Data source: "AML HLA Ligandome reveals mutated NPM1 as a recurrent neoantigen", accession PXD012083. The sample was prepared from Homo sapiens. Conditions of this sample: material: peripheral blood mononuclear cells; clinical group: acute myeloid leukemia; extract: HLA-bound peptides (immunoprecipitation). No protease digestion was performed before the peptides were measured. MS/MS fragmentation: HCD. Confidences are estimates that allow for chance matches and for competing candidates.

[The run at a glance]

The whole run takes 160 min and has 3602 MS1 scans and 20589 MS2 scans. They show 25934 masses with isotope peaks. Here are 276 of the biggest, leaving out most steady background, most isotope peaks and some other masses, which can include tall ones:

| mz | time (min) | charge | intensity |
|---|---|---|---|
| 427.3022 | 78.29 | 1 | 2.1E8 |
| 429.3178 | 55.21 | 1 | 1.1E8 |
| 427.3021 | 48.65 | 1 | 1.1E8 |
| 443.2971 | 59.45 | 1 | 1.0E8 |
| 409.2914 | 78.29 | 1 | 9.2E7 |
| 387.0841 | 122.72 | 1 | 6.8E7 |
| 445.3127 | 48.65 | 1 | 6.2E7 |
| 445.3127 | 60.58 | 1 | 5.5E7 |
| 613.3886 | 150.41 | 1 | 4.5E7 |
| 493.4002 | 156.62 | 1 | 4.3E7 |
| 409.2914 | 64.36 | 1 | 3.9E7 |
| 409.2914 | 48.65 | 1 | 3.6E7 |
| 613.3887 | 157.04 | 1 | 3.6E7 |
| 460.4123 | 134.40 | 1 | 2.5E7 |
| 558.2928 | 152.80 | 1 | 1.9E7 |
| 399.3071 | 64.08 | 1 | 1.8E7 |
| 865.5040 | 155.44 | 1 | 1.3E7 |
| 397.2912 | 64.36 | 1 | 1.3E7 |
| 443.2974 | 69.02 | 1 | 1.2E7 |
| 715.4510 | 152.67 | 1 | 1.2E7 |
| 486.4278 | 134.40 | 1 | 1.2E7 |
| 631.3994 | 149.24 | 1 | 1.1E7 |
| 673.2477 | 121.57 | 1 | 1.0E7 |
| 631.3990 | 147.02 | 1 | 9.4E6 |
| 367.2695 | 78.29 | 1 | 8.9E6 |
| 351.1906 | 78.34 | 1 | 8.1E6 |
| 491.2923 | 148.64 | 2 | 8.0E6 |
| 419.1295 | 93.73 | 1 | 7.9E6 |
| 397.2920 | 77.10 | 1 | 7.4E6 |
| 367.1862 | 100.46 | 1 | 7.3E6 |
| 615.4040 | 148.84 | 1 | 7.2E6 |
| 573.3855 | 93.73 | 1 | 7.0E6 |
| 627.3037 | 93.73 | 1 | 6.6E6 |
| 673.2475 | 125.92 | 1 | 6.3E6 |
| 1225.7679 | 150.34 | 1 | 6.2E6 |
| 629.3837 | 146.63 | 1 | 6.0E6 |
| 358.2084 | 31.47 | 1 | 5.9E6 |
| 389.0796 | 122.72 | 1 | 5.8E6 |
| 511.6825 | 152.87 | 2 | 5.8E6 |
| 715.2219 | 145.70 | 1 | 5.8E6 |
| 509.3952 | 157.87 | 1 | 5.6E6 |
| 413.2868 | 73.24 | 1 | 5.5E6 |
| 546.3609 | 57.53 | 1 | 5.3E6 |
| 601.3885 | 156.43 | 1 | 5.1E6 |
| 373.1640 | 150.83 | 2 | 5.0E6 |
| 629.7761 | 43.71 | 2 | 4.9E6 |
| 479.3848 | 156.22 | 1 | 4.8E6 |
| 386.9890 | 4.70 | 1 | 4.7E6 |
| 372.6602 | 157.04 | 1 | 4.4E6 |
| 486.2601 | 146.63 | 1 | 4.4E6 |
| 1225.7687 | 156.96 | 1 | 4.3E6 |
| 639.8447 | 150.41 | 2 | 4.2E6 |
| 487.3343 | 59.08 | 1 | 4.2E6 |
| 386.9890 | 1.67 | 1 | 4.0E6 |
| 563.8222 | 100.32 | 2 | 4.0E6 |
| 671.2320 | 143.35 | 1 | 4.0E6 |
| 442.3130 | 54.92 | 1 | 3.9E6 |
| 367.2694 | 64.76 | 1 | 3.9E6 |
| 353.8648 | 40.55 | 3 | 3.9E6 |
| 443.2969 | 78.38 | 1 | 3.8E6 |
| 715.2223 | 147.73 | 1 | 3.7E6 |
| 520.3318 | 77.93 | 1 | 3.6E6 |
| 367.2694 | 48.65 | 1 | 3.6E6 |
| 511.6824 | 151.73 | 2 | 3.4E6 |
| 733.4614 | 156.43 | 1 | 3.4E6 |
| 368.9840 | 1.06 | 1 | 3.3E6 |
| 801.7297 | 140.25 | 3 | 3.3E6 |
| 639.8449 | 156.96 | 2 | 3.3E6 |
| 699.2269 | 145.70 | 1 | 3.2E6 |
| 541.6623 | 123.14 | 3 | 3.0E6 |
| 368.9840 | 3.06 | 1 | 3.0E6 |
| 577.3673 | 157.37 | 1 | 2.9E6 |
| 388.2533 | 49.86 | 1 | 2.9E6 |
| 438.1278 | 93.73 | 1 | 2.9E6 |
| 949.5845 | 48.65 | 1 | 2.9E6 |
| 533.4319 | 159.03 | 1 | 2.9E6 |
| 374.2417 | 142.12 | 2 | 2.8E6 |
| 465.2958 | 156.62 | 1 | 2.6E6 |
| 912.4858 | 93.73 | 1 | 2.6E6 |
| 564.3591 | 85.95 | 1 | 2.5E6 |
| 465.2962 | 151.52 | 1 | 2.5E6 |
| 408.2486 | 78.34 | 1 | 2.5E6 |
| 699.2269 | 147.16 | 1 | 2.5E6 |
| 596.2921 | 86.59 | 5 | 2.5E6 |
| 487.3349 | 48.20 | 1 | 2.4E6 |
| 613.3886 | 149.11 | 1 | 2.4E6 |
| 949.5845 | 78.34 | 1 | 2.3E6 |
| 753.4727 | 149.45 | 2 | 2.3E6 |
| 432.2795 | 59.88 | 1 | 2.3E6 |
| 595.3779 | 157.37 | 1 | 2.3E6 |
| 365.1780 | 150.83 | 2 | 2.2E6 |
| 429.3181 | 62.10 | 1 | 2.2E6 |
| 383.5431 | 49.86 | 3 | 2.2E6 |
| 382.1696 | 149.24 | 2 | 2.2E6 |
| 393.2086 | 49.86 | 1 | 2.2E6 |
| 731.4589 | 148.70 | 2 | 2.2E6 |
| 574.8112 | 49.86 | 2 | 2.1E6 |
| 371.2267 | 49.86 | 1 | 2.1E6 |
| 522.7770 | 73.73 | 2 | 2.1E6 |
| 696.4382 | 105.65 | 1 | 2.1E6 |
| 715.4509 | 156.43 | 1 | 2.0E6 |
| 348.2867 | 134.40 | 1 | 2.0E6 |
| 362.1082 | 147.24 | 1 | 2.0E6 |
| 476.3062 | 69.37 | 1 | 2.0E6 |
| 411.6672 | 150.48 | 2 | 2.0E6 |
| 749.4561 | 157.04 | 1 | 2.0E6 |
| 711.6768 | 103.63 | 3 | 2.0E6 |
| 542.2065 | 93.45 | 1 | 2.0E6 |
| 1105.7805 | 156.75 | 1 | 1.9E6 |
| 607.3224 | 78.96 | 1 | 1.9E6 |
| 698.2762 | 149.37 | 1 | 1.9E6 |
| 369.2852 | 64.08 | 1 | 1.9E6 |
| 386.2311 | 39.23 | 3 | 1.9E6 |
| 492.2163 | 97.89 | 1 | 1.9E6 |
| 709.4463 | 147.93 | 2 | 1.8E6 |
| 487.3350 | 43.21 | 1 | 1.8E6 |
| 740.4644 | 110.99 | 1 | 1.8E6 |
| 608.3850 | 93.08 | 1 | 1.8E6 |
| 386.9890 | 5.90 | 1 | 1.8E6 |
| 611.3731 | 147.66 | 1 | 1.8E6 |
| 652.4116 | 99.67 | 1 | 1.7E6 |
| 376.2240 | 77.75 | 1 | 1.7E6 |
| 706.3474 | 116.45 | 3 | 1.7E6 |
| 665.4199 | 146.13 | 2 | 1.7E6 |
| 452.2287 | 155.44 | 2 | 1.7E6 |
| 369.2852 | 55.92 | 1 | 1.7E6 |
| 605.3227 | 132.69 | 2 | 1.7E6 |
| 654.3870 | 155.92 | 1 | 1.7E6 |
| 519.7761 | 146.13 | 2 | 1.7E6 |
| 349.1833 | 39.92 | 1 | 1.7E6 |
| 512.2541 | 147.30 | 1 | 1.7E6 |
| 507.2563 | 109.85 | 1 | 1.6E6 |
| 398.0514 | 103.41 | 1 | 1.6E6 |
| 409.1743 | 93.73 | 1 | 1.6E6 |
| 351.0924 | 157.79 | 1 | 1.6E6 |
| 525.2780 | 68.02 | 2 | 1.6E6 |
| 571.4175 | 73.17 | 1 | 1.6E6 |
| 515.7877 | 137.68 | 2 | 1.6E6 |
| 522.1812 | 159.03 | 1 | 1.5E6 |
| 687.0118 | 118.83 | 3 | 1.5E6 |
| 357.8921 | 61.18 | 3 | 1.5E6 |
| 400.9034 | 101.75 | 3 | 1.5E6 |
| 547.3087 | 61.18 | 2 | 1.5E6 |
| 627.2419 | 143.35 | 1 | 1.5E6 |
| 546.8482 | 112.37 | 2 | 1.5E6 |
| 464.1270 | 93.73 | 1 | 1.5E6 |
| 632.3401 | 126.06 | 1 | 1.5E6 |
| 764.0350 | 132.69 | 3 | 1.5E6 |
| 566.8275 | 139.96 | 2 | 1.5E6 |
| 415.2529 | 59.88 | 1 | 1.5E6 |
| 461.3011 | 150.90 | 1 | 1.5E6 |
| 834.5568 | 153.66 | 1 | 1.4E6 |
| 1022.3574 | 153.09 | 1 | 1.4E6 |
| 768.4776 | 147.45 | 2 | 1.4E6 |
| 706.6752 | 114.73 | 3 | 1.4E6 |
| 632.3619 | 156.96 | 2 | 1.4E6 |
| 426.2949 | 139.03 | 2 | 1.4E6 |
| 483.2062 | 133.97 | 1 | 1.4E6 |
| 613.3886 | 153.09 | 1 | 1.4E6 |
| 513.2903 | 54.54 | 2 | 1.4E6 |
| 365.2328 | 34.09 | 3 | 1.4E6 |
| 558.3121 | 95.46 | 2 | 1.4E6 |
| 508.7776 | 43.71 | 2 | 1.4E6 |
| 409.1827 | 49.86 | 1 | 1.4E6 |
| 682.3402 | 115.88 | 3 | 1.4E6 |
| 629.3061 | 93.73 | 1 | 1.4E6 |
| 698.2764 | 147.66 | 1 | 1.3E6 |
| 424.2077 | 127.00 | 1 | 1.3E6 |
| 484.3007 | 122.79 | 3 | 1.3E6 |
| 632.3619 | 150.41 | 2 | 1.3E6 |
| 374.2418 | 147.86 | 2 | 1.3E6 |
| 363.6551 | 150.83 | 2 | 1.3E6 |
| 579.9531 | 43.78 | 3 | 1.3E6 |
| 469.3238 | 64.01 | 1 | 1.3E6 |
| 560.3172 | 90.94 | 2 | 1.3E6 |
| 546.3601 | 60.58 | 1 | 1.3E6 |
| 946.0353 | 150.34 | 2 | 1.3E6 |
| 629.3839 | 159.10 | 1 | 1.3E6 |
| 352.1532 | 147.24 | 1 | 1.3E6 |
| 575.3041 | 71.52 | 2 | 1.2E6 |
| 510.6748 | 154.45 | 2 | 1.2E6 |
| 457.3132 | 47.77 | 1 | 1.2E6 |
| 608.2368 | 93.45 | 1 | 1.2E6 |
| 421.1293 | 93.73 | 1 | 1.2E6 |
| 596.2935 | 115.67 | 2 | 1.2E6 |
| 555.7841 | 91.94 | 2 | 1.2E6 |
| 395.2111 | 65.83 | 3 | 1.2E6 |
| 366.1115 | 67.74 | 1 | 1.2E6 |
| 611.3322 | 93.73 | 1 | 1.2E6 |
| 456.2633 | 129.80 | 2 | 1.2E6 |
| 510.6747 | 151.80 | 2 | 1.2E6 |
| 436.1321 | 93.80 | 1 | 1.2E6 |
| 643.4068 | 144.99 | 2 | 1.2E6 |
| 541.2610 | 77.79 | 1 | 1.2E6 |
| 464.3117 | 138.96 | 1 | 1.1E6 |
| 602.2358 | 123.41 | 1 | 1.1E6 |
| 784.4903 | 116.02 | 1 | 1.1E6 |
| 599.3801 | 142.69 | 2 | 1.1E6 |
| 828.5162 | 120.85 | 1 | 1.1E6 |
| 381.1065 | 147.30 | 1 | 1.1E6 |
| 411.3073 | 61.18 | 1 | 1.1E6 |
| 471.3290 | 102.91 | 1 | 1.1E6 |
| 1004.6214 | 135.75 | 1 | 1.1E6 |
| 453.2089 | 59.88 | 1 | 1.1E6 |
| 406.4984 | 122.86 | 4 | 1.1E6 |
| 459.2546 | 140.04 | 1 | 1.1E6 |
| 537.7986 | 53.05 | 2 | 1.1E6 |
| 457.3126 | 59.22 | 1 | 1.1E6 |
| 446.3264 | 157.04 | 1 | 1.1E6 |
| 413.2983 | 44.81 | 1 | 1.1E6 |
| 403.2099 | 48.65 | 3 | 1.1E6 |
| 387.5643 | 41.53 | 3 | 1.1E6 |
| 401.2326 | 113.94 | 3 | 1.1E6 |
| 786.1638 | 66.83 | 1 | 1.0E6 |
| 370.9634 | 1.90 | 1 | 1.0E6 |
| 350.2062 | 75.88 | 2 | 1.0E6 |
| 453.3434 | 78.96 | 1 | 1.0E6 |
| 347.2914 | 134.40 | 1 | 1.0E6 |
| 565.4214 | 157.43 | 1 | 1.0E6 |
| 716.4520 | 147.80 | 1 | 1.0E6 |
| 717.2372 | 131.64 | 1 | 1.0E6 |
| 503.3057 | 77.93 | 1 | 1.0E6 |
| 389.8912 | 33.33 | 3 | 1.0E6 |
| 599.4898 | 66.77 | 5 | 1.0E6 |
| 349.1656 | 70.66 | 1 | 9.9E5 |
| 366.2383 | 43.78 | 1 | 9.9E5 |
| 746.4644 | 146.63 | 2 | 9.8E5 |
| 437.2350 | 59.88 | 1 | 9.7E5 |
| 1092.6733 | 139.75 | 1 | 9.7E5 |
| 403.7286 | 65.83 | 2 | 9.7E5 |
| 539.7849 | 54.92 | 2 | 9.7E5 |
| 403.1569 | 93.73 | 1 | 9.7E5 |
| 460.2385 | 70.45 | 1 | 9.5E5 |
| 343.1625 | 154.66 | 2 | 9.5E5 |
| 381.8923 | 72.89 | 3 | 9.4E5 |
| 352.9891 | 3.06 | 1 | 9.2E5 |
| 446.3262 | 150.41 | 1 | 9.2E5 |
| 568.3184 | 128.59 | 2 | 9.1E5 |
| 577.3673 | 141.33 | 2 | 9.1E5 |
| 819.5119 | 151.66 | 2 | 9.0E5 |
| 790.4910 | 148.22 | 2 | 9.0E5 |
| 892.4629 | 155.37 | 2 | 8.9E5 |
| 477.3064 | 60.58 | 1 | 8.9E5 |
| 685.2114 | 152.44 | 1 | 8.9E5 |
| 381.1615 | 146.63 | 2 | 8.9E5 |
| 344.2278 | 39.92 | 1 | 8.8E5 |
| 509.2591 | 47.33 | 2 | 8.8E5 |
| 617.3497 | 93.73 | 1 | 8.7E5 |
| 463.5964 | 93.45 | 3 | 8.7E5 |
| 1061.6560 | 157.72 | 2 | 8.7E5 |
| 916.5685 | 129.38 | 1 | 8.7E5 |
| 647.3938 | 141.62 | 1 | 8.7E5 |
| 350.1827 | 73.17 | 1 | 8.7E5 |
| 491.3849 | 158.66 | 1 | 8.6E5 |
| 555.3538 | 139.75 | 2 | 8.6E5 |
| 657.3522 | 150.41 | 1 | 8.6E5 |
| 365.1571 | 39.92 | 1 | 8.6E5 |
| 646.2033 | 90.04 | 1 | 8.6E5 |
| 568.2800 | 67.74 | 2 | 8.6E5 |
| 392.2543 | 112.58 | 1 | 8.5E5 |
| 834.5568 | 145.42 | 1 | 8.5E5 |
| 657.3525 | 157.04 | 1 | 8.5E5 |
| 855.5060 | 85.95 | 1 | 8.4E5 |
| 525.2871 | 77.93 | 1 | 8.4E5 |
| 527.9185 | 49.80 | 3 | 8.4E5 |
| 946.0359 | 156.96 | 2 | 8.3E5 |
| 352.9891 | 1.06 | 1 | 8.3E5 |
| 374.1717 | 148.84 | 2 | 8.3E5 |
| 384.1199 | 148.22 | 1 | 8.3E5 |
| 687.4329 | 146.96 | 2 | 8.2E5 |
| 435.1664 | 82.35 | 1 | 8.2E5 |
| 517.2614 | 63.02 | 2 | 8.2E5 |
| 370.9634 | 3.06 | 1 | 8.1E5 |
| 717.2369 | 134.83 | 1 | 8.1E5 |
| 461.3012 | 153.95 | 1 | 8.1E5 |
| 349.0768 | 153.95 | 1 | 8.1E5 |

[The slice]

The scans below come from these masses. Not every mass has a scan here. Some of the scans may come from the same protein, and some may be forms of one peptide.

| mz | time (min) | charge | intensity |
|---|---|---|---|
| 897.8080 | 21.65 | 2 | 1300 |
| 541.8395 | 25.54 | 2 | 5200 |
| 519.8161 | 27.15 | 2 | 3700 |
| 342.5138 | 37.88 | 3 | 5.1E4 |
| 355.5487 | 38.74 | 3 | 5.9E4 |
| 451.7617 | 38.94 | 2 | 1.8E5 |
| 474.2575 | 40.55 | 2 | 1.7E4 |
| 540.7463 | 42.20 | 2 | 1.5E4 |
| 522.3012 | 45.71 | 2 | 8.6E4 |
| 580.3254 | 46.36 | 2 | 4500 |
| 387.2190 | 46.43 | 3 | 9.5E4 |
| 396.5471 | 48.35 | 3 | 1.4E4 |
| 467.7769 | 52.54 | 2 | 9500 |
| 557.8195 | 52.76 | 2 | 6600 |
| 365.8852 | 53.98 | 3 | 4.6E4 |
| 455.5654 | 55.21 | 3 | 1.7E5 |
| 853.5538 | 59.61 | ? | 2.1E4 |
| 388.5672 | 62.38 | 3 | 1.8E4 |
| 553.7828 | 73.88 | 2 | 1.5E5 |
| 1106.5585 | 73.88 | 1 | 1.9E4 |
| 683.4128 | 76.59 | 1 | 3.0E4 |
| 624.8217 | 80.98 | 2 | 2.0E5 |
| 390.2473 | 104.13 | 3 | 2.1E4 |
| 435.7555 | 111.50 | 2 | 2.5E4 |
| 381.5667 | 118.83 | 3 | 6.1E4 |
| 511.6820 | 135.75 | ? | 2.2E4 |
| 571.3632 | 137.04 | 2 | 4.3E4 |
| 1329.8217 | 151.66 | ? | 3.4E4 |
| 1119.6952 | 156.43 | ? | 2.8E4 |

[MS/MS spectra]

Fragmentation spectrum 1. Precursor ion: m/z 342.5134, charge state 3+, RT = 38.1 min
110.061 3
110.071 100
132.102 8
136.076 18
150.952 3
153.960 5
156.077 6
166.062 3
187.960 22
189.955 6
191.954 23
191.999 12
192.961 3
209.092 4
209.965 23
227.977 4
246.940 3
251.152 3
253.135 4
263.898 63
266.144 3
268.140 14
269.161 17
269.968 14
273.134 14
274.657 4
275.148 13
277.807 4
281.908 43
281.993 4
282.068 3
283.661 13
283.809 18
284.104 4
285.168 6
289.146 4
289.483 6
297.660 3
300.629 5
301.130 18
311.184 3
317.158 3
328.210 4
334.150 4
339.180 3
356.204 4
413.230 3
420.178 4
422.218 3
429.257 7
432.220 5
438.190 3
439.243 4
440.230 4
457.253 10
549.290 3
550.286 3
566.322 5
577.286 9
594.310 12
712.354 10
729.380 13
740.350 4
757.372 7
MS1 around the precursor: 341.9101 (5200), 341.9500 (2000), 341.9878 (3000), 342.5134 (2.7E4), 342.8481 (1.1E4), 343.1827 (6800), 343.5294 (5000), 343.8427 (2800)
Peak annotations: y1 = 132.10, y2 = 269.16, y3 = 432.22, b2 = 285.17, b3 = 356.20, b4 = 457.25, b5 = 594.31, b5^2 = 297.66, b6 = 757.37, y2-H2O = 251.15, b2-NH3 = 268.14, b3-NH3 = 339.18, b4-H2O = 439.24, b4-NH3 = 440.23, b5-NH3 = 577.29, b5-NH3^2 = 289.15, b6-NH3 = 740.35, a3 = 328.21, a4 = 429.26, a6 = 729.38, internal HYH = 438.19, imm. H = 110.07, imm. Y = 136.08
Suggested sequence: QRATHYHL (near certain)

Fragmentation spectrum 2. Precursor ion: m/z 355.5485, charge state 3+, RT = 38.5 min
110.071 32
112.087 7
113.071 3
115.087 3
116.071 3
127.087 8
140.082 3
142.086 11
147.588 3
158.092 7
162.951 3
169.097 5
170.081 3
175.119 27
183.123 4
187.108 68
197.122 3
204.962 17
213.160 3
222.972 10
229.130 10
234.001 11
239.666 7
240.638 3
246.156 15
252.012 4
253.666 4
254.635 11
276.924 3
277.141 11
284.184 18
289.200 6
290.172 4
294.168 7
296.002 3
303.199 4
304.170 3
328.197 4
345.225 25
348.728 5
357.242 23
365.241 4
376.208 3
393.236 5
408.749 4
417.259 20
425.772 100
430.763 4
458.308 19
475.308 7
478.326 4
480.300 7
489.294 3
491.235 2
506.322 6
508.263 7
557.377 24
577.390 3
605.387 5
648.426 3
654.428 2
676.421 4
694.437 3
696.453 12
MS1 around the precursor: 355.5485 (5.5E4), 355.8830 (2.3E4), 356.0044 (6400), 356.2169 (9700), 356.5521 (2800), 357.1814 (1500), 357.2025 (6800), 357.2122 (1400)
Peak annotations: y1 = 175.12, y2 = 246.16, y3 = 345.23, y4 = 458.31, y5 = 557.38, y6^2 = 357.24, y7^2 = 425.77, y7^3 = 284.18, y8^2 = 475.31, b4 = 508.26, b4^2 = 254.64, b5^2 = 304.17, y1-NH3 = 158.09, y2-NH3 = 229.13, y3-NH3 = 328.20, y6-NH3 = 696.45, y6-NH3^2 = 348.73, y7-NH3^2 = 417.26, b4-NH3 = 491.24, a2 = 187.11, internal VL = 213.16, internal HR = 294.17, internal VHR = 393.24, internal HRVL = 506.32, imm. H = 110.07, imm. R-NH3 = 112.09
Suggested sequence: DVHRVLVAR (near certain)

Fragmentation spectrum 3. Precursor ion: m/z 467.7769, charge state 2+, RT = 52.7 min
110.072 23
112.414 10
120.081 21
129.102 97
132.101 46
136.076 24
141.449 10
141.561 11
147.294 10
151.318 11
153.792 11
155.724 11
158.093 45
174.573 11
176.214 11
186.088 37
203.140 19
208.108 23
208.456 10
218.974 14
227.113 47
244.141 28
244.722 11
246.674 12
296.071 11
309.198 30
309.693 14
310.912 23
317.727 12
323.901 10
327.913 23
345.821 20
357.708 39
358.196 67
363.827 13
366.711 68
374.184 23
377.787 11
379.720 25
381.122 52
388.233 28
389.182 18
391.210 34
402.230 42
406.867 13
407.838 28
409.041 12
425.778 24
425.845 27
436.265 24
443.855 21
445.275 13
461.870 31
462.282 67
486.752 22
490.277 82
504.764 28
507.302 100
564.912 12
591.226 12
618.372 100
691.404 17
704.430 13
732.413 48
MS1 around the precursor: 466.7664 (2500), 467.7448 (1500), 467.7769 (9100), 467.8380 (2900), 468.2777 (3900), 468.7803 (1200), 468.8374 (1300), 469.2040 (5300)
Peak annotations: y1 = 132.10, y2 = 203.14, y4 = 445.28, y6 = 691.40, b2 = 244.14, b3 = 391.21, b4 = 490.28, b5 = 618.37, b5^2 = 309.69, b6 = 732.41, b6^2 = 366.71, b7^2 = 402.23, b2-NH3 = 227.11, b3-NH3 = 374.18, b6-H2O^2 = 357.71, b6-NH3^2 = 358.20, a4 = 462.28, imm. F = 120.08
Suggested sequence: SRFVKNAL (near certain)

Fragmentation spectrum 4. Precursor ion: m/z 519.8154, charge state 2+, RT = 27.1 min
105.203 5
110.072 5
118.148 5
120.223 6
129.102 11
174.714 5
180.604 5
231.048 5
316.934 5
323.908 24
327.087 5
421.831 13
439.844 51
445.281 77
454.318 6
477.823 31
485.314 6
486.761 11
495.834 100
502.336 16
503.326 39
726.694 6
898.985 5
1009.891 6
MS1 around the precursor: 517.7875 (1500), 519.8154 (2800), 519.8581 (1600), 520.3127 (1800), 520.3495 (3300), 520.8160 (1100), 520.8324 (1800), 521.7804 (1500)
Peak annotations: no assignments
Suggested sequence: no peptide assigned

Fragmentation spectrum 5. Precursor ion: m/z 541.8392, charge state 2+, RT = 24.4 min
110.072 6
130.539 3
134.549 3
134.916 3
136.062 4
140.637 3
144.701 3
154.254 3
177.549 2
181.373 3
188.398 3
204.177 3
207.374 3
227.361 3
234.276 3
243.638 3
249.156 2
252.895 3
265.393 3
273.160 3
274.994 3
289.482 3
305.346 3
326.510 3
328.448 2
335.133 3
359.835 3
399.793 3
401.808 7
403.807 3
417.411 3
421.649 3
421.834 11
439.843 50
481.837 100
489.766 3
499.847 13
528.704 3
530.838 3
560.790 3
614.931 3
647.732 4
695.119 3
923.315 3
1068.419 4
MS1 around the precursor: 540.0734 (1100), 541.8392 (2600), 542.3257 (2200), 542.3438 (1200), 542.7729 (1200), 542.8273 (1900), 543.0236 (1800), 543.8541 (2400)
Peak annotations: no assignments
Suggested sequence: no reliable match

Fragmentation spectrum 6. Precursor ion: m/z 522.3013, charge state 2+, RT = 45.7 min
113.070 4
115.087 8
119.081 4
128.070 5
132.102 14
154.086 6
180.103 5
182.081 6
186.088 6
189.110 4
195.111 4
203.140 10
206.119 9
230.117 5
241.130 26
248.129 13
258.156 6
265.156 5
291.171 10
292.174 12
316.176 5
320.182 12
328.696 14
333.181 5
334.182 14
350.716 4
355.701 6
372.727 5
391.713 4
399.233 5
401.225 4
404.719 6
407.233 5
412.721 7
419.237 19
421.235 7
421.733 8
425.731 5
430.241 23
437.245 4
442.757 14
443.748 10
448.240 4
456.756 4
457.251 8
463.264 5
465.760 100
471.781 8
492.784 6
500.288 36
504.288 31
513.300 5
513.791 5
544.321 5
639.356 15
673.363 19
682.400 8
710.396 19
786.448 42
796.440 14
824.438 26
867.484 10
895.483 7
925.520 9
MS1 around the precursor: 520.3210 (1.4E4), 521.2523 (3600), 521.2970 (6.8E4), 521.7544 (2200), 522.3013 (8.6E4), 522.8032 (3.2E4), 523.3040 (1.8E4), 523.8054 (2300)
Peak annotations: y1 = 132.10, y2 = 203.14, y5 = 544.32, y6 = 673.36, y7 = 786.45, y8^2 = 471.78, b2 = 258.16, b4 = 500.29, b5^2 = 328.70, b7^2 = 421.24, b8^2 = 456.76, y8-NH3 = 925.52, y8-NH3^2 = 463.26, b2-NH3 = 241.13, b5-NH3 = 639.36, b5-NH3^2 = 320.18, b6-NH3 = 710.40, b6-NH3^2 = 355.70, b7-NH3 = 824.44, b7-NH3^2 = 412.72, b8-NH3 = 895.48, b8-NH3^2 = 448.24, prec-H2O^2 = 513.30, prec-NH3^2 = 513.79, internal AN = 186.09, internal RLE = 399.23
Suggested sequence: TRLERANAL (near certain)

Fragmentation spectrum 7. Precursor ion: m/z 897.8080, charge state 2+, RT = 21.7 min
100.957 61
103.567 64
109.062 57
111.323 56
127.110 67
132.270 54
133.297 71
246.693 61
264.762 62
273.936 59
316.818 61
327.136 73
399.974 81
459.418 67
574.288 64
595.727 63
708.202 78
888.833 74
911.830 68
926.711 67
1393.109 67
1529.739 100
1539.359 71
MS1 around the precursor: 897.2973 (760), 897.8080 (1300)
Peak annotations: no assignments
Suggested sequence: not identified

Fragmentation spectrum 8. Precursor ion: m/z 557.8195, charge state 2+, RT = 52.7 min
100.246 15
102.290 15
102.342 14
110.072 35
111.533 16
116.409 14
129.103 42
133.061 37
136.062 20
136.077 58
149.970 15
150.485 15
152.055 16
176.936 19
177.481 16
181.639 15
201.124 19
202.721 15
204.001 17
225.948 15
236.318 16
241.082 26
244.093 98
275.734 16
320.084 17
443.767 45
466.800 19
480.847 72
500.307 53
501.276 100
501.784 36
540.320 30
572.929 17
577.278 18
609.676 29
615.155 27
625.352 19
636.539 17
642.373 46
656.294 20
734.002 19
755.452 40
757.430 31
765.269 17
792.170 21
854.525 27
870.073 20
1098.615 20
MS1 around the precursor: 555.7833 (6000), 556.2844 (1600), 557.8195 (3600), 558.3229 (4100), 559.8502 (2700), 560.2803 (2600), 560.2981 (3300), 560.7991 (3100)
Peak annotations: no assignments
Suggested sequence: not identified

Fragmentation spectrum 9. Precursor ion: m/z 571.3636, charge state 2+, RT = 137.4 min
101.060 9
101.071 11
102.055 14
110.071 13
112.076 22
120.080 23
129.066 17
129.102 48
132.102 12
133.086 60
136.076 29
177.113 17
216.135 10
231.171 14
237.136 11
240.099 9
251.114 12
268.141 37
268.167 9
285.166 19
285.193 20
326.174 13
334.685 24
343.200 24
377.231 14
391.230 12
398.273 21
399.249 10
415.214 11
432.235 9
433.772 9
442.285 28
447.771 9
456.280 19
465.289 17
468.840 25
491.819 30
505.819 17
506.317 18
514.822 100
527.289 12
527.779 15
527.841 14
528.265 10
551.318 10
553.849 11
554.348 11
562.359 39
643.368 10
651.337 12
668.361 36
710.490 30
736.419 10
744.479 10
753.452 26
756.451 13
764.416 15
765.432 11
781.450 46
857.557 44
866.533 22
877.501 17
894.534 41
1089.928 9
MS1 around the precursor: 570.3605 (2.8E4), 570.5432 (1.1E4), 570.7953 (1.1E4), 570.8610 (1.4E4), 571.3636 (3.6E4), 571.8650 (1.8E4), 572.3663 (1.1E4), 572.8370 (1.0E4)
Peak annotations: y1 = 132.10, y2 = 231.17, y6 = 710.49, y7 = 857.56, b2 = 285.17, b3 = 432.24, b5^2 = 343.20, b7^2 = 456.28, b8^2 = 505.82, b2-NH3 = 268.14, b3-NH3 = 415.21, b5-NH3 = 668.36, b5-NH3^2 = 334.69, b6-NH3 = 781.45, b6-NH3^2 = 391.23, b7-NH3 = 894.53, b7-NH3^2 = 447.77, a1 = 101.07, prec-H2O^2 = 562.36, imm. F = 120.08, b8^2 M+1 = 506.32
Suggested sequence: QRFPRILVL (near certain)

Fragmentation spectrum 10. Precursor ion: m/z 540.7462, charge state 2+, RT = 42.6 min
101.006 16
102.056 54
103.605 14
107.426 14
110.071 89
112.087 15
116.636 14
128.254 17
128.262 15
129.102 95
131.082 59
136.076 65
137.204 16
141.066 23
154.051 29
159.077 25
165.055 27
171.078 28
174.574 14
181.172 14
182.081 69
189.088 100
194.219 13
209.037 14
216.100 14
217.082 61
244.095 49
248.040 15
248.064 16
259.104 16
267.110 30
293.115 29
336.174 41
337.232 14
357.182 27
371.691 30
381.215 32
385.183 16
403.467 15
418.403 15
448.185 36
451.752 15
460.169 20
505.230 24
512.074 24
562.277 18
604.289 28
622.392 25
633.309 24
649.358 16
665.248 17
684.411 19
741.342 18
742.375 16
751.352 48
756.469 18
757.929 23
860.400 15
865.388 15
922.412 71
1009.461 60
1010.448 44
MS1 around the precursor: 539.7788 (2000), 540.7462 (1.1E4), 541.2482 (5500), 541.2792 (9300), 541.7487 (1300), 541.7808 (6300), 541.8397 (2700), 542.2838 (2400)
Peak annotations: y1 = 182.08, y3 = 448.19, y4 = 604.29, y5 = 751.35, y6 = 865.39, y7 = 922.41, y8 = 1009.46, y8^2 = 505.23, b2 = 159.08, b3 = 216.10, b6 = 633.31, y2-H2O = 293.12, b2-H2O = 141.07, a2 = 131.08, internal SGN = 259.10, imm. E = 102.06, imm. H = 110.07, imm. R-NH3 = 112.09, imm. Y = 136.08
Suggested sequence: ASGNFRHEY (near certain)

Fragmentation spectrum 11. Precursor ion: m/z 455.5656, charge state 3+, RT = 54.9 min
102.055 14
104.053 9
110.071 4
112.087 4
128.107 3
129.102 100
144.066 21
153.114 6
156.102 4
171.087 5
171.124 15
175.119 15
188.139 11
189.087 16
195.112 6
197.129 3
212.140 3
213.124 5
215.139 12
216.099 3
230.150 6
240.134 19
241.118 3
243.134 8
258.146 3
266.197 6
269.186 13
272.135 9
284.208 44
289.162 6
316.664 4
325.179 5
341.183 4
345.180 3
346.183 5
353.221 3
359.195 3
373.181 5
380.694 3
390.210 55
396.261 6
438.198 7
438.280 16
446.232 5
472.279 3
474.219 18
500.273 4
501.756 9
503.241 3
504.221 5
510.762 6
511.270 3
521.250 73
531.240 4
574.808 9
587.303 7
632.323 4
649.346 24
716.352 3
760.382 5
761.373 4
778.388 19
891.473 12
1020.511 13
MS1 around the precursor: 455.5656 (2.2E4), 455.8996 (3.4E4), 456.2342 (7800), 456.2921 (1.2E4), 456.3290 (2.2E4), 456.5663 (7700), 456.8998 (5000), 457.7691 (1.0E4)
Peak annotations: y1 = 175.12, y2 = 289.16, y3 = 390.21, y4 = 521.25, y5 = 649.35, y5^2 = 325.18, y6 = 778.39, y7 = 891.47, y8 = 1020.51, y8^2 = 510.76, y9^2 = 574.81, b3 = 345.18, b4 = 474.22, b5 = 587.30, b6 = 716.35, y2-NH3 = 272.14, y3-NH3 = 373.18, y4-H2O = 503.24, y4-NH3 = 504.22, y5-NH3 = 632.32, y5-NH3^2 = 316.66, y6-H2O = 760.38, y6-H2O^2 = 380.69, y8-H2O^2 = 501.76, a2 = 189.09, internal TK-H2O = 212.14, internal EL-CO = 215.14, internal TN = 216.10, internal TK = 230.15, internal KE-H2O = 240.13, internal EL = 243.13, internal KE = 258.15, internal TKE-H2O = 341.18, internal TKE = 359.20, internal TKEL = 472.28, internal KELE = 500.27, imm. E = 102.06, imm. M = 104.05, imm. R-NH3 = 112.09
Suggested sequence: DTKELEKMTNR (near certain)

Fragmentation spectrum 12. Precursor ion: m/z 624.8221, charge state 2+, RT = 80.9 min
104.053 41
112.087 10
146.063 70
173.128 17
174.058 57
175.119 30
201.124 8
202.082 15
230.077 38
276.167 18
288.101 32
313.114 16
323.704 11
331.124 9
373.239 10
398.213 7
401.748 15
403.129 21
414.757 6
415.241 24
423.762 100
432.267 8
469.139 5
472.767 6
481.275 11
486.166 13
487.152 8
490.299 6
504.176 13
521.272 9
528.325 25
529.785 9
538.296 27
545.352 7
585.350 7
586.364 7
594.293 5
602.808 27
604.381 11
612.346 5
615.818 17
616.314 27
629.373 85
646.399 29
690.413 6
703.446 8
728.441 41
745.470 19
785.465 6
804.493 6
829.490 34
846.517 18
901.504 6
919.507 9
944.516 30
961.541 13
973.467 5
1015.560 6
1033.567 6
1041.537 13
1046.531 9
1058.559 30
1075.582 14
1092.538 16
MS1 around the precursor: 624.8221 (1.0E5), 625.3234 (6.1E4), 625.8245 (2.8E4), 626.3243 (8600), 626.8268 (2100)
Peak annotations: y1 = 175.12, y2 = 276.17, y3 = 432.27, y4 = 545.35, y5 = 646.40, y5^2 = 323.70, y6 = 745.47, y6^2 = 373.24, y7 = 846.52, y7^2 = 423.76, y8 = 961.54, y8^2 = 481.28, y9 = 1075.58, y9^2 = 538.30, b1 = 174.06, b2 = 288.10, b3 = 403.13, b4 = 504.18, y3-NH3 = 415.24, y4-NH3 = 528.33, y5-NH3 = 629.37, y6-NH3 = 728.44, y7-NH3 = 829.49, y7-H2O^2 = 414.76, y8-NH3 = 944.52, y8-NH3^2 = 472.77, y9-NH3 = 1058.56, y9-NH3^2 = 529.79, b4-H2O = 486.17, b4-NH3 = 487.15, a1 = 146.06, prec-H2O^2 = 615.82, prec-NH3^2 = 616.31, internal TV-CO = 173.13, internal TV = 201.12, internal ND-CO = 202.08, internal ND = 230.08, internal NDT-H2O = 313.11, internal NDT = 331.12, imm. M = 104.05, imm. R-NH3 = 112.09
Suggested sequence: (ac)-MNDTVTIRTR (near certain)

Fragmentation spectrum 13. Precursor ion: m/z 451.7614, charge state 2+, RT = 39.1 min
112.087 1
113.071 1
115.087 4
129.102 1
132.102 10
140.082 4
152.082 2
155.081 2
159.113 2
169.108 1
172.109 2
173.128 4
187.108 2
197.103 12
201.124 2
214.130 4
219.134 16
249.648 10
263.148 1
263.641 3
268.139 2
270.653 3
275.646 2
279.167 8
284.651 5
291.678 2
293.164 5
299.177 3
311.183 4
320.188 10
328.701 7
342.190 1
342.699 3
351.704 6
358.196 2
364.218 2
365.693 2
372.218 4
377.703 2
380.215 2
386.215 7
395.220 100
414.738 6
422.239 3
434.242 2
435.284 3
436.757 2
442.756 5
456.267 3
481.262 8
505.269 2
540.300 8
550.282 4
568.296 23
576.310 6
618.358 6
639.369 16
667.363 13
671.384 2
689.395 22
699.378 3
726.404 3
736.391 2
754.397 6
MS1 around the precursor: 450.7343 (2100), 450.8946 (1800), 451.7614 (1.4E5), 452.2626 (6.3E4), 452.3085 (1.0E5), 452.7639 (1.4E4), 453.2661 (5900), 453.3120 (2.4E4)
Peak annotations: y1 = 132.10, y2 = 219.13, y6 = 618.36, y7 = 689.40, b2 = 214.13, b4 = 342.19, b5^2 = 249.65, b6^2 = 293.16, b7^2 = 342.70, b8^2 = 386.22, y2-H2O = 201.12, y7-H2O = 671.38, y8-NH3^2 = 414.74, b2-NH3 = 197.10, b3-NH3 = 268.14, b5-NH3 = 481.26, b6-NH3 = 568.30, b6-NH3^2 = 284.65, b7-NH3 = 667.36, b8-NH3 = 754.40, b8-NH3^2 = 377.70, prec-H2O^2 = 442.76, internal SV-CO = 159.11, internal SV = 187.11, imm. R-NH3 = 112.09
Suggested sequence: GRAGRSVSL (near certain)

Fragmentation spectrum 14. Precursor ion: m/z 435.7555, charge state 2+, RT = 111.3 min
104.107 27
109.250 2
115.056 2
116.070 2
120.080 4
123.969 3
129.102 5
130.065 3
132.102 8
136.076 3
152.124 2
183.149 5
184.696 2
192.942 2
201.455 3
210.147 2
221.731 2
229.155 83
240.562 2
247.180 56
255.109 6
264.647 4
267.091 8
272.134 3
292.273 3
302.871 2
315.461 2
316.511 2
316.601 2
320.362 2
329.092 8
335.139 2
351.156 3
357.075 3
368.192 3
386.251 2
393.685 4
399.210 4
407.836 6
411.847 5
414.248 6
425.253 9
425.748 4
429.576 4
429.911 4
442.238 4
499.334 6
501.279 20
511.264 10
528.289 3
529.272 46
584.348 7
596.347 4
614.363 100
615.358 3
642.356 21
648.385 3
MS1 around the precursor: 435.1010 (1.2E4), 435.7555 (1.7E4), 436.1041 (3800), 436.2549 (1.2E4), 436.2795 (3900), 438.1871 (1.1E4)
Peak annotations: y1 = 132.10, y2 = 229.16, b2 = 272.13, b4 = 442.24, b5 = 529.27, b6 = 642.36, b2-NH3 = 255.11, b3-NH3 = 368.19, b5-H2O = 511.26, a4 = 414.25, a5 = 501.28, a6 = 614.36
Suggested sequence: DRLGSIPL (very likely)

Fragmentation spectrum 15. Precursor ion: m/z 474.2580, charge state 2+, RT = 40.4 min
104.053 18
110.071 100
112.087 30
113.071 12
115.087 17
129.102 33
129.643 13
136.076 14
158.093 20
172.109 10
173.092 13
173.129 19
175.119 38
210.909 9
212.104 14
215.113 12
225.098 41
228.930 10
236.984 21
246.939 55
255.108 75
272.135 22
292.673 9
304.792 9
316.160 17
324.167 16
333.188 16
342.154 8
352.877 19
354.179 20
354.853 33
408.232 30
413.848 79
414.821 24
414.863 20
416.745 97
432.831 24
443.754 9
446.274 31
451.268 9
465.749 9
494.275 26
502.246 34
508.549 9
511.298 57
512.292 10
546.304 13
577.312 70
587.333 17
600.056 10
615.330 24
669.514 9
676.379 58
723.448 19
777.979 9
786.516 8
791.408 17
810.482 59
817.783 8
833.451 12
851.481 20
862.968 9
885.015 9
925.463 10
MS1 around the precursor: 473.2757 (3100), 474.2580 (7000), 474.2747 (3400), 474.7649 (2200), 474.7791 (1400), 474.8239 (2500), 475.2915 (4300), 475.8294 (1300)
Peak annotations: y1 = 175.12, y3 = 333.19, y4 = 446.27, y5 = 577.31, y6 = 676.38, y7^2 = 416.75, b2 = 272.14, b4 = 502.25, b5 = 615.33, y1-NH3 = 158.09, y2-NH3 = 215.11, y3-NH3 = 316.16, y7-NH3^2 = 408.23, b2-NH3 = 255.11, b3-NH3 = 354.18, a5 = 587.33, prec-NH3^2 = 465.75, imm. M = 104.05, imm. R-NH3 = 112.09
Suggested sequence: DRVMLTGR (near certain)

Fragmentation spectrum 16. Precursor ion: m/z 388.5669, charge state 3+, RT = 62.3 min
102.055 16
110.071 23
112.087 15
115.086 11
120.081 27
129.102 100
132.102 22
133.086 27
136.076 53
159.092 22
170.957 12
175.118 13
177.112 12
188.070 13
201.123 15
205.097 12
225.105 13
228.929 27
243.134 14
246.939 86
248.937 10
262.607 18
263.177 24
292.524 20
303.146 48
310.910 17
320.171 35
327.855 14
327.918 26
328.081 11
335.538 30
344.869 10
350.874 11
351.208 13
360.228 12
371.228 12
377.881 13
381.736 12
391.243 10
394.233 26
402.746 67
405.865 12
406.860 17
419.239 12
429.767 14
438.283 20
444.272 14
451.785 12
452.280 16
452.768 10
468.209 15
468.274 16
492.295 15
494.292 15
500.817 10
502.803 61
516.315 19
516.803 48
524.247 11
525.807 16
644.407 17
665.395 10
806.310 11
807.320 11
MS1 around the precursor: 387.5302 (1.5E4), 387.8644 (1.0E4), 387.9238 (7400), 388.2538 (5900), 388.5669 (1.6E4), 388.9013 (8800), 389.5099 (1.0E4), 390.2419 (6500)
Peak annotations: y1 = 132.10, y4 = 516.32, y5 = 644.41, y8^2 = 500.82, b2 = 320.17, b3 = 419.24, b6^2 = 402.75, b7^2 = 452.28, b8^2 = 516.80, y2-H2O = 243.13, y8-NH3^2 = 492.30, b2-NH3 = 303.15, b6-NH3^2 = 394.23, a3 = 391.24, imm. E = 102.06, imm. R-NH3 = 112.09, imm. Y = 136.08
Suggested sequence: YRVTKRVEL (near certain)

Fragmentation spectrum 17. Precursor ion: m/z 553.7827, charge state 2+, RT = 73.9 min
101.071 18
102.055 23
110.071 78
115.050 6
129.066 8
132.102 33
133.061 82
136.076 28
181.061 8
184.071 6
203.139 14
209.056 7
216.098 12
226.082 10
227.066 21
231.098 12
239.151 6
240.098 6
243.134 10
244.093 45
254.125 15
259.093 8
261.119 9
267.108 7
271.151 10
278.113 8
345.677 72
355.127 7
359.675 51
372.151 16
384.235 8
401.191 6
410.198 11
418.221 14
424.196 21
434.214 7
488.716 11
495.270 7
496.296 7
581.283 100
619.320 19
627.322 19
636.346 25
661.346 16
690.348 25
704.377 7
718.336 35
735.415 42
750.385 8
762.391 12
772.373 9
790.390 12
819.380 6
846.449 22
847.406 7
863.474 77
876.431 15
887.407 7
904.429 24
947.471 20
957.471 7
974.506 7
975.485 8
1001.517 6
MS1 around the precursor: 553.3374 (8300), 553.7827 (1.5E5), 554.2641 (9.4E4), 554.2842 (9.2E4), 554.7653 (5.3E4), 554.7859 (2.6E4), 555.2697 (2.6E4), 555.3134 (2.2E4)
Peak annotations: y1 = 132.10, y2 = 203.14, y5 = 636.35, y6 = 735.42, y7 = 863.47, b2 = 244.09, b3 = 372.15, b5 = 627.32, b6 = 790.39, b7 = 904.43, y5-NH3 = 619.32, y7-NH3 = 846.45, y8-NH3 = 974.51, b2-H2O = 226.08, b2-NH3 = 227.07, b3-NH3 = 355.13, b6-H2O = 772.37, b7-NH3 = 887.41, a2 = 216.10, a6 = 762.39, a7 = 876.43, internal QVR = 384.24, internal RYN = 434.21, imm. Q = 101.07, imm. Y = 136.08
Suggested sequence: DQQVRYNAL (near certain)

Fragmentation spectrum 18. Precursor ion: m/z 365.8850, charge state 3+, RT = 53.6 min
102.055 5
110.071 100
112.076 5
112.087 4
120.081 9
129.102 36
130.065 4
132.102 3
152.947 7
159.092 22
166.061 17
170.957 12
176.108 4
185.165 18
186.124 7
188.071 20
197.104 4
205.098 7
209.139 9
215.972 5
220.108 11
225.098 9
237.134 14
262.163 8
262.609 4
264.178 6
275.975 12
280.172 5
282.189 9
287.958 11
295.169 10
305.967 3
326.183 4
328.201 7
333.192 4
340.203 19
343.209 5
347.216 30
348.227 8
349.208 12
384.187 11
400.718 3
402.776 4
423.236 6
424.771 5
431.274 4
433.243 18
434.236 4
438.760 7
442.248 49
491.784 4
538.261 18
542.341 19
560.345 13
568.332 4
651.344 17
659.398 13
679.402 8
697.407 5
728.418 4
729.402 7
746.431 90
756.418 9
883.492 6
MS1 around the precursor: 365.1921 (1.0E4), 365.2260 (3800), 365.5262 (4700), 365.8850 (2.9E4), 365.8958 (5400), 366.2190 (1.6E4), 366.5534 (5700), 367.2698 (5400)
Peak annotations: y1 = 205.10, y2 = 333.19, y5 = 659.40, y6 = 746.43, y7 = 883.49, y7^2 = 442.25, y7^3 = 295.17, y8^2 = 491.78, y6-H2O = 728.42, y6-NH3 = 729.40, y7-H2O^2 = 433.24, a2 = 185.17, internal HS-CO = 197.10, internal VH-CO = 209.14, internal HS = 225.10, internal VH = 237.13, internal SVR = 343.21, internal VHSV = 423.24, imm. H = 110.07, imm. R-NH3 = 112.09, imm. W = 159.09
Suggested sequence: IVHSVRAKW (near certain)

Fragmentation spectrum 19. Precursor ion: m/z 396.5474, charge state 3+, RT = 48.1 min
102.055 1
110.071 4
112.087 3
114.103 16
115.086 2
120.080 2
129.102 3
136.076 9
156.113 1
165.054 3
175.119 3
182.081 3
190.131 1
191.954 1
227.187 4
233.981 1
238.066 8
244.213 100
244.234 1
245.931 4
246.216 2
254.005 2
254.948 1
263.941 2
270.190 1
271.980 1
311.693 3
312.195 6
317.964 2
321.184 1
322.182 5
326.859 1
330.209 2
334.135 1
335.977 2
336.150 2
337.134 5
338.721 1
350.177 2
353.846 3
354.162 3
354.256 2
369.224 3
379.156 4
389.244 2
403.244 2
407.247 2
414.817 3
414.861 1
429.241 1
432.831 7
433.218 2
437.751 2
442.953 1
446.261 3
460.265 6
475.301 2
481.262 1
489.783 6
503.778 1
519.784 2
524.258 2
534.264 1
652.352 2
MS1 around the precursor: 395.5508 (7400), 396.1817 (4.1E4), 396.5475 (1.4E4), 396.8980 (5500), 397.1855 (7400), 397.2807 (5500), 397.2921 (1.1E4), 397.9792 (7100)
Peak annotations: y1 = 182.08, b2 = 270.19, b3 = 407.25, b5^2 = 338.72, b6^2 = 403.24, b7^2 = 460.27, b8^2 = 503.78, b3-H2O = 389.24, b5-NH3^2 = 330.21, imm. E = 102.06, imm. H = 110.07, imm. R-NH3 = 112.09, imm. Y = 136.08
Suggested sequence: RIHIRENSY (very likely)

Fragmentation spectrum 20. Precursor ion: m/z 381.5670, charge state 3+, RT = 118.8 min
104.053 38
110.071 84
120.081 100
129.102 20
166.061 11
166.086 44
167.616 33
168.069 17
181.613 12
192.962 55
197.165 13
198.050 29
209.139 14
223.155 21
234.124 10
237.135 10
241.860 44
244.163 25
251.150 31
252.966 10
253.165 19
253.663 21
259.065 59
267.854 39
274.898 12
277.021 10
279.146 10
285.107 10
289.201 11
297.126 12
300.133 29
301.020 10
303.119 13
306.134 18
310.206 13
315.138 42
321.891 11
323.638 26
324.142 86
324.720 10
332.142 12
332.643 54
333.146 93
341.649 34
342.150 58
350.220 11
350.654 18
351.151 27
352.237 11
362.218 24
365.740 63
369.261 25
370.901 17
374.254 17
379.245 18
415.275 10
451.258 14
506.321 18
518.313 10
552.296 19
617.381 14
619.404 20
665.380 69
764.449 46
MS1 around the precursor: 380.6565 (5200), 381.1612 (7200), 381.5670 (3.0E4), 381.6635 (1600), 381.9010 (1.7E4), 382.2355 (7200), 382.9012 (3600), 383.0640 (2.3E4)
Peak annotations: y1 = 166.09, y2 = 297.13, y4 = 552.30, y5 = 665.38, y6 = 764.45, y7^2 = 451.26, b3 = 379.25, b6^2 = 374.25, b3-NH3 = 362.22, b3-NH3^2 = 181.61, b6-NH3^2 = 365.74, b7-NH3^2 = 415.28, internal LHV = 350.22, internal VLR = 369.26, internal HVLR = 506.32, imm. M = 104.05, imm. H = 110.07, imm. F = 120.08
Suggested sequence: KLHVLRVMF (near certain)

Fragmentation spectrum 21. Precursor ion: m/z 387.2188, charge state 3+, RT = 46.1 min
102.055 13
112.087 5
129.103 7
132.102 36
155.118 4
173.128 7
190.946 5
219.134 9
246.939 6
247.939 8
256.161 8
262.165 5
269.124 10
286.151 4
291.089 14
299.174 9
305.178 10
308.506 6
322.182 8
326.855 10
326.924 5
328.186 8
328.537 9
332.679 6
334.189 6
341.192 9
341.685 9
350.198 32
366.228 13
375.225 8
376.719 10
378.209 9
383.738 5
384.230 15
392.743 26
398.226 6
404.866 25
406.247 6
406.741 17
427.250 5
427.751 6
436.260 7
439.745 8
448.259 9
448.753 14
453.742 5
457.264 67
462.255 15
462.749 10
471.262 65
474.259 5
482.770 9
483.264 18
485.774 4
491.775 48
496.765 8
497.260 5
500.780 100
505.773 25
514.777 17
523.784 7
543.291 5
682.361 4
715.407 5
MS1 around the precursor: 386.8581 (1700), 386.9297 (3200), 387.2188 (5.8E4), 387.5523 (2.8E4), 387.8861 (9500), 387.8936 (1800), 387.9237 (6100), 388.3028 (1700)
Peak annotations: y1 = 132.10, y2 = 219.13, b2 = 286.15, b4 = 543.29, b5^2 = 350.20, b6^2 = 406.74, b7^2 = 471.26, b8^2 = 514.78, b2-NH3 = 269.12, b5-NH3 = 682.36, b5-H2O^2 = 341.19, b5-NH3^2 = 341.69, b6-NH3^2 = 398.23, b7-H2O^2 = 462.26, b7-NH3^2 = 462.75, b8-H2O^2 = 505.77, a1 = 102.06, imm. R-NH3 = 112.09
Suggested sequence: ERKERLESL (near certain)

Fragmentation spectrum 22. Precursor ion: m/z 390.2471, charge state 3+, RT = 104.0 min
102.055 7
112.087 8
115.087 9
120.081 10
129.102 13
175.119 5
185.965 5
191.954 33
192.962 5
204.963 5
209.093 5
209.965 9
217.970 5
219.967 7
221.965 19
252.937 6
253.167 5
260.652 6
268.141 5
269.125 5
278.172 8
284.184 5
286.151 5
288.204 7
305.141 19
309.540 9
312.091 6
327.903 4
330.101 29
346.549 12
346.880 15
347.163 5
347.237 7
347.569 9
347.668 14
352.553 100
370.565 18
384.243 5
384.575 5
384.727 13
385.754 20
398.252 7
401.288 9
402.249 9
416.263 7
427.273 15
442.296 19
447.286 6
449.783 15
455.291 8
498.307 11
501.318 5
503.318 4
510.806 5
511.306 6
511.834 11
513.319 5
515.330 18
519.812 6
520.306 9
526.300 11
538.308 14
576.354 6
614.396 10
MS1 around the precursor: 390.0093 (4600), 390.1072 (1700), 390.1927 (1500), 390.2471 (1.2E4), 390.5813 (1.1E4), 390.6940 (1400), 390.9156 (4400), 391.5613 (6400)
Peak annotations: y2 = 288.20, y3 = 401.29, y4 = 515.33, y5 = 614.40, y6^2 = 385.75, y7^2 = 442.30, b2 = 286.15, b4^2 = 278.17, b6^2 = 384.73, y4-NH3 = 498.31, y8-NH3^2 = 511.83, b2-H2O = 268.14, b2-NH3 = 269.13, b4-NH3 = 538.31, b8-NH3^2 = 510.81, a1 = 102.06, prec-H2O^3 = 384.24, prec-NH3^3 = 384.58, imm. R-NH3 = 112.09, b8-NH3^2 M+1 = 511.31
Suggested sequence: ERLRVNLRL (near certain)

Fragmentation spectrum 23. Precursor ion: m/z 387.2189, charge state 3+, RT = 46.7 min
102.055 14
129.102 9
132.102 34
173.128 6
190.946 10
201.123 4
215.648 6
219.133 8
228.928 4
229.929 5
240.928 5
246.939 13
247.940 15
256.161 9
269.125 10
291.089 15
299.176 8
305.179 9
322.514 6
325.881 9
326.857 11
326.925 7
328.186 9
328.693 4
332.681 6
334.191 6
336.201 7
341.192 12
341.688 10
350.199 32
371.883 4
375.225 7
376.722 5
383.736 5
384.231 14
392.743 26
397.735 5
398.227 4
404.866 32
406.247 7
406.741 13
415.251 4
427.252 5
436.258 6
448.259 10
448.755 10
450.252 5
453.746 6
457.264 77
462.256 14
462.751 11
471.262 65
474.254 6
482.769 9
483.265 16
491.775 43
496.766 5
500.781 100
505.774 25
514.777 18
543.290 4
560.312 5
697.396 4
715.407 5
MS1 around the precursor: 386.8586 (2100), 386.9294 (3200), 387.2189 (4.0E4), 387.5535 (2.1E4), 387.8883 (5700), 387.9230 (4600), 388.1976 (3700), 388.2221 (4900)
Same precursor as scan 21. The peaks in common include scan 21's b4, b5^2, b6^2, b7^2, b8^2, y1 and y2.
Peak annotations: y1 = 132.10, y2 = 219.13, b4 = 543.29, b5^2 = 350.20, b6^2 = 406.74, b7^2 = 471.26, b8^2 = 514.78, y2-H2O = 201.12, b2-NH3 = 269.13, b5-H2O^2 = 341.19, b5-NH3^2 = 341.69, b6-H2O^2 = 397.74, b6-NH3^2 = 398.23, b7-H2O^2 = 462.26, b7-NH3^2 = 462.75, b8-H2O^2 = 505.77, a1 = 102.06
Suggested sequence: ERKERLESL (near certain)

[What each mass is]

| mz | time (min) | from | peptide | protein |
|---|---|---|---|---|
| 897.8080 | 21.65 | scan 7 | not assigned | - |
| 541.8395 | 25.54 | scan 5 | not assigned | - |
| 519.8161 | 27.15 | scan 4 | not assigned | - |
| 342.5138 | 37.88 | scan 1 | QRATHYHL | RNF213 |
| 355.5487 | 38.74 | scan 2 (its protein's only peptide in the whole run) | DVHRVLVAR | ATM (rests on one peptide) |
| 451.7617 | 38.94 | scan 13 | GRAGRSVSL | DDX27 |
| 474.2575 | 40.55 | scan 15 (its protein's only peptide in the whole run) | DRVMLTGR | YPEL5 (rests on one peptide) |
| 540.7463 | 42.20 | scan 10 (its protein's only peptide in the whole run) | ASGNFRHEY | DIRAS3 (rests on one peptide) |
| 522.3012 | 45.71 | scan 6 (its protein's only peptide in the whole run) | TRLERANAL | RASSF1 (rests on one peptide) |
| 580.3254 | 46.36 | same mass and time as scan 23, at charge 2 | ERKERLESL | EIF3A |
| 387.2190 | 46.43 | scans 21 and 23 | ERKERLESL | EIF3A |
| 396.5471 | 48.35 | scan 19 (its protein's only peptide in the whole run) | RIHIRENSY | ZNF430 (or a close relative) (rests on one peptide) |
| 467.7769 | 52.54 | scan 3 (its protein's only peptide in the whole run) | SRFVKNAL | C1D (rests on one peptide) |
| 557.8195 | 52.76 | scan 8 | not assigned | - |
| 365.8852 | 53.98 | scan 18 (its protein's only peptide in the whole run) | IVHSVRAKW | KDM3A (rests on one peptide) |
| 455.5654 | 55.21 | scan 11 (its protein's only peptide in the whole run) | DTKELEKMTNR | SMC3 (rests on one peptide) |
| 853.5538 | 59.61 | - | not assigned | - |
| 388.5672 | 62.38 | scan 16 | YRVTKRVEL | SYNRG |
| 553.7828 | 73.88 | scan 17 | DQQVRYNAL | ATP6V1H |
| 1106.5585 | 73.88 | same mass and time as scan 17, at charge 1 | DQQVRYNAL | ATP6V1H |
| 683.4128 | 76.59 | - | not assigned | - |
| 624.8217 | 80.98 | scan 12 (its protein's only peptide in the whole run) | (ac)-MNDTVTIRTR | RPS24 (rests on one peptide) |
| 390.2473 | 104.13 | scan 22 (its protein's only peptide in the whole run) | ERLRVNLRL | IST1 (rests on one peptide) |
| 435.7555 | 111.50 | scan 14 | DRLGSIPL | RNF213 |
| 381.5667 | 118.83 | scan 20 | KLHVLRVMF | NCBP1 |
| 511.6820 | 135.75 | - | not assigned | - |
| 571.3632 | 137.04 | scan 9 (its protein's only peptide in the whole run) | QRFPRILVL | USP21 (rests on one peptide) |
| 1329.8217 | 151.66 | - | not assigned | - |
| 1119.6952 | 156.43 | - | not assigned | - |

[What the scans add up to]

- Scans 1 and 14: 2 peptides of E3 ubiquitin-protein ligase RNF213 (RNF213, Q63HN8). These scans cover residues 1206-1213 and 2554-2561 of its 5207 residues.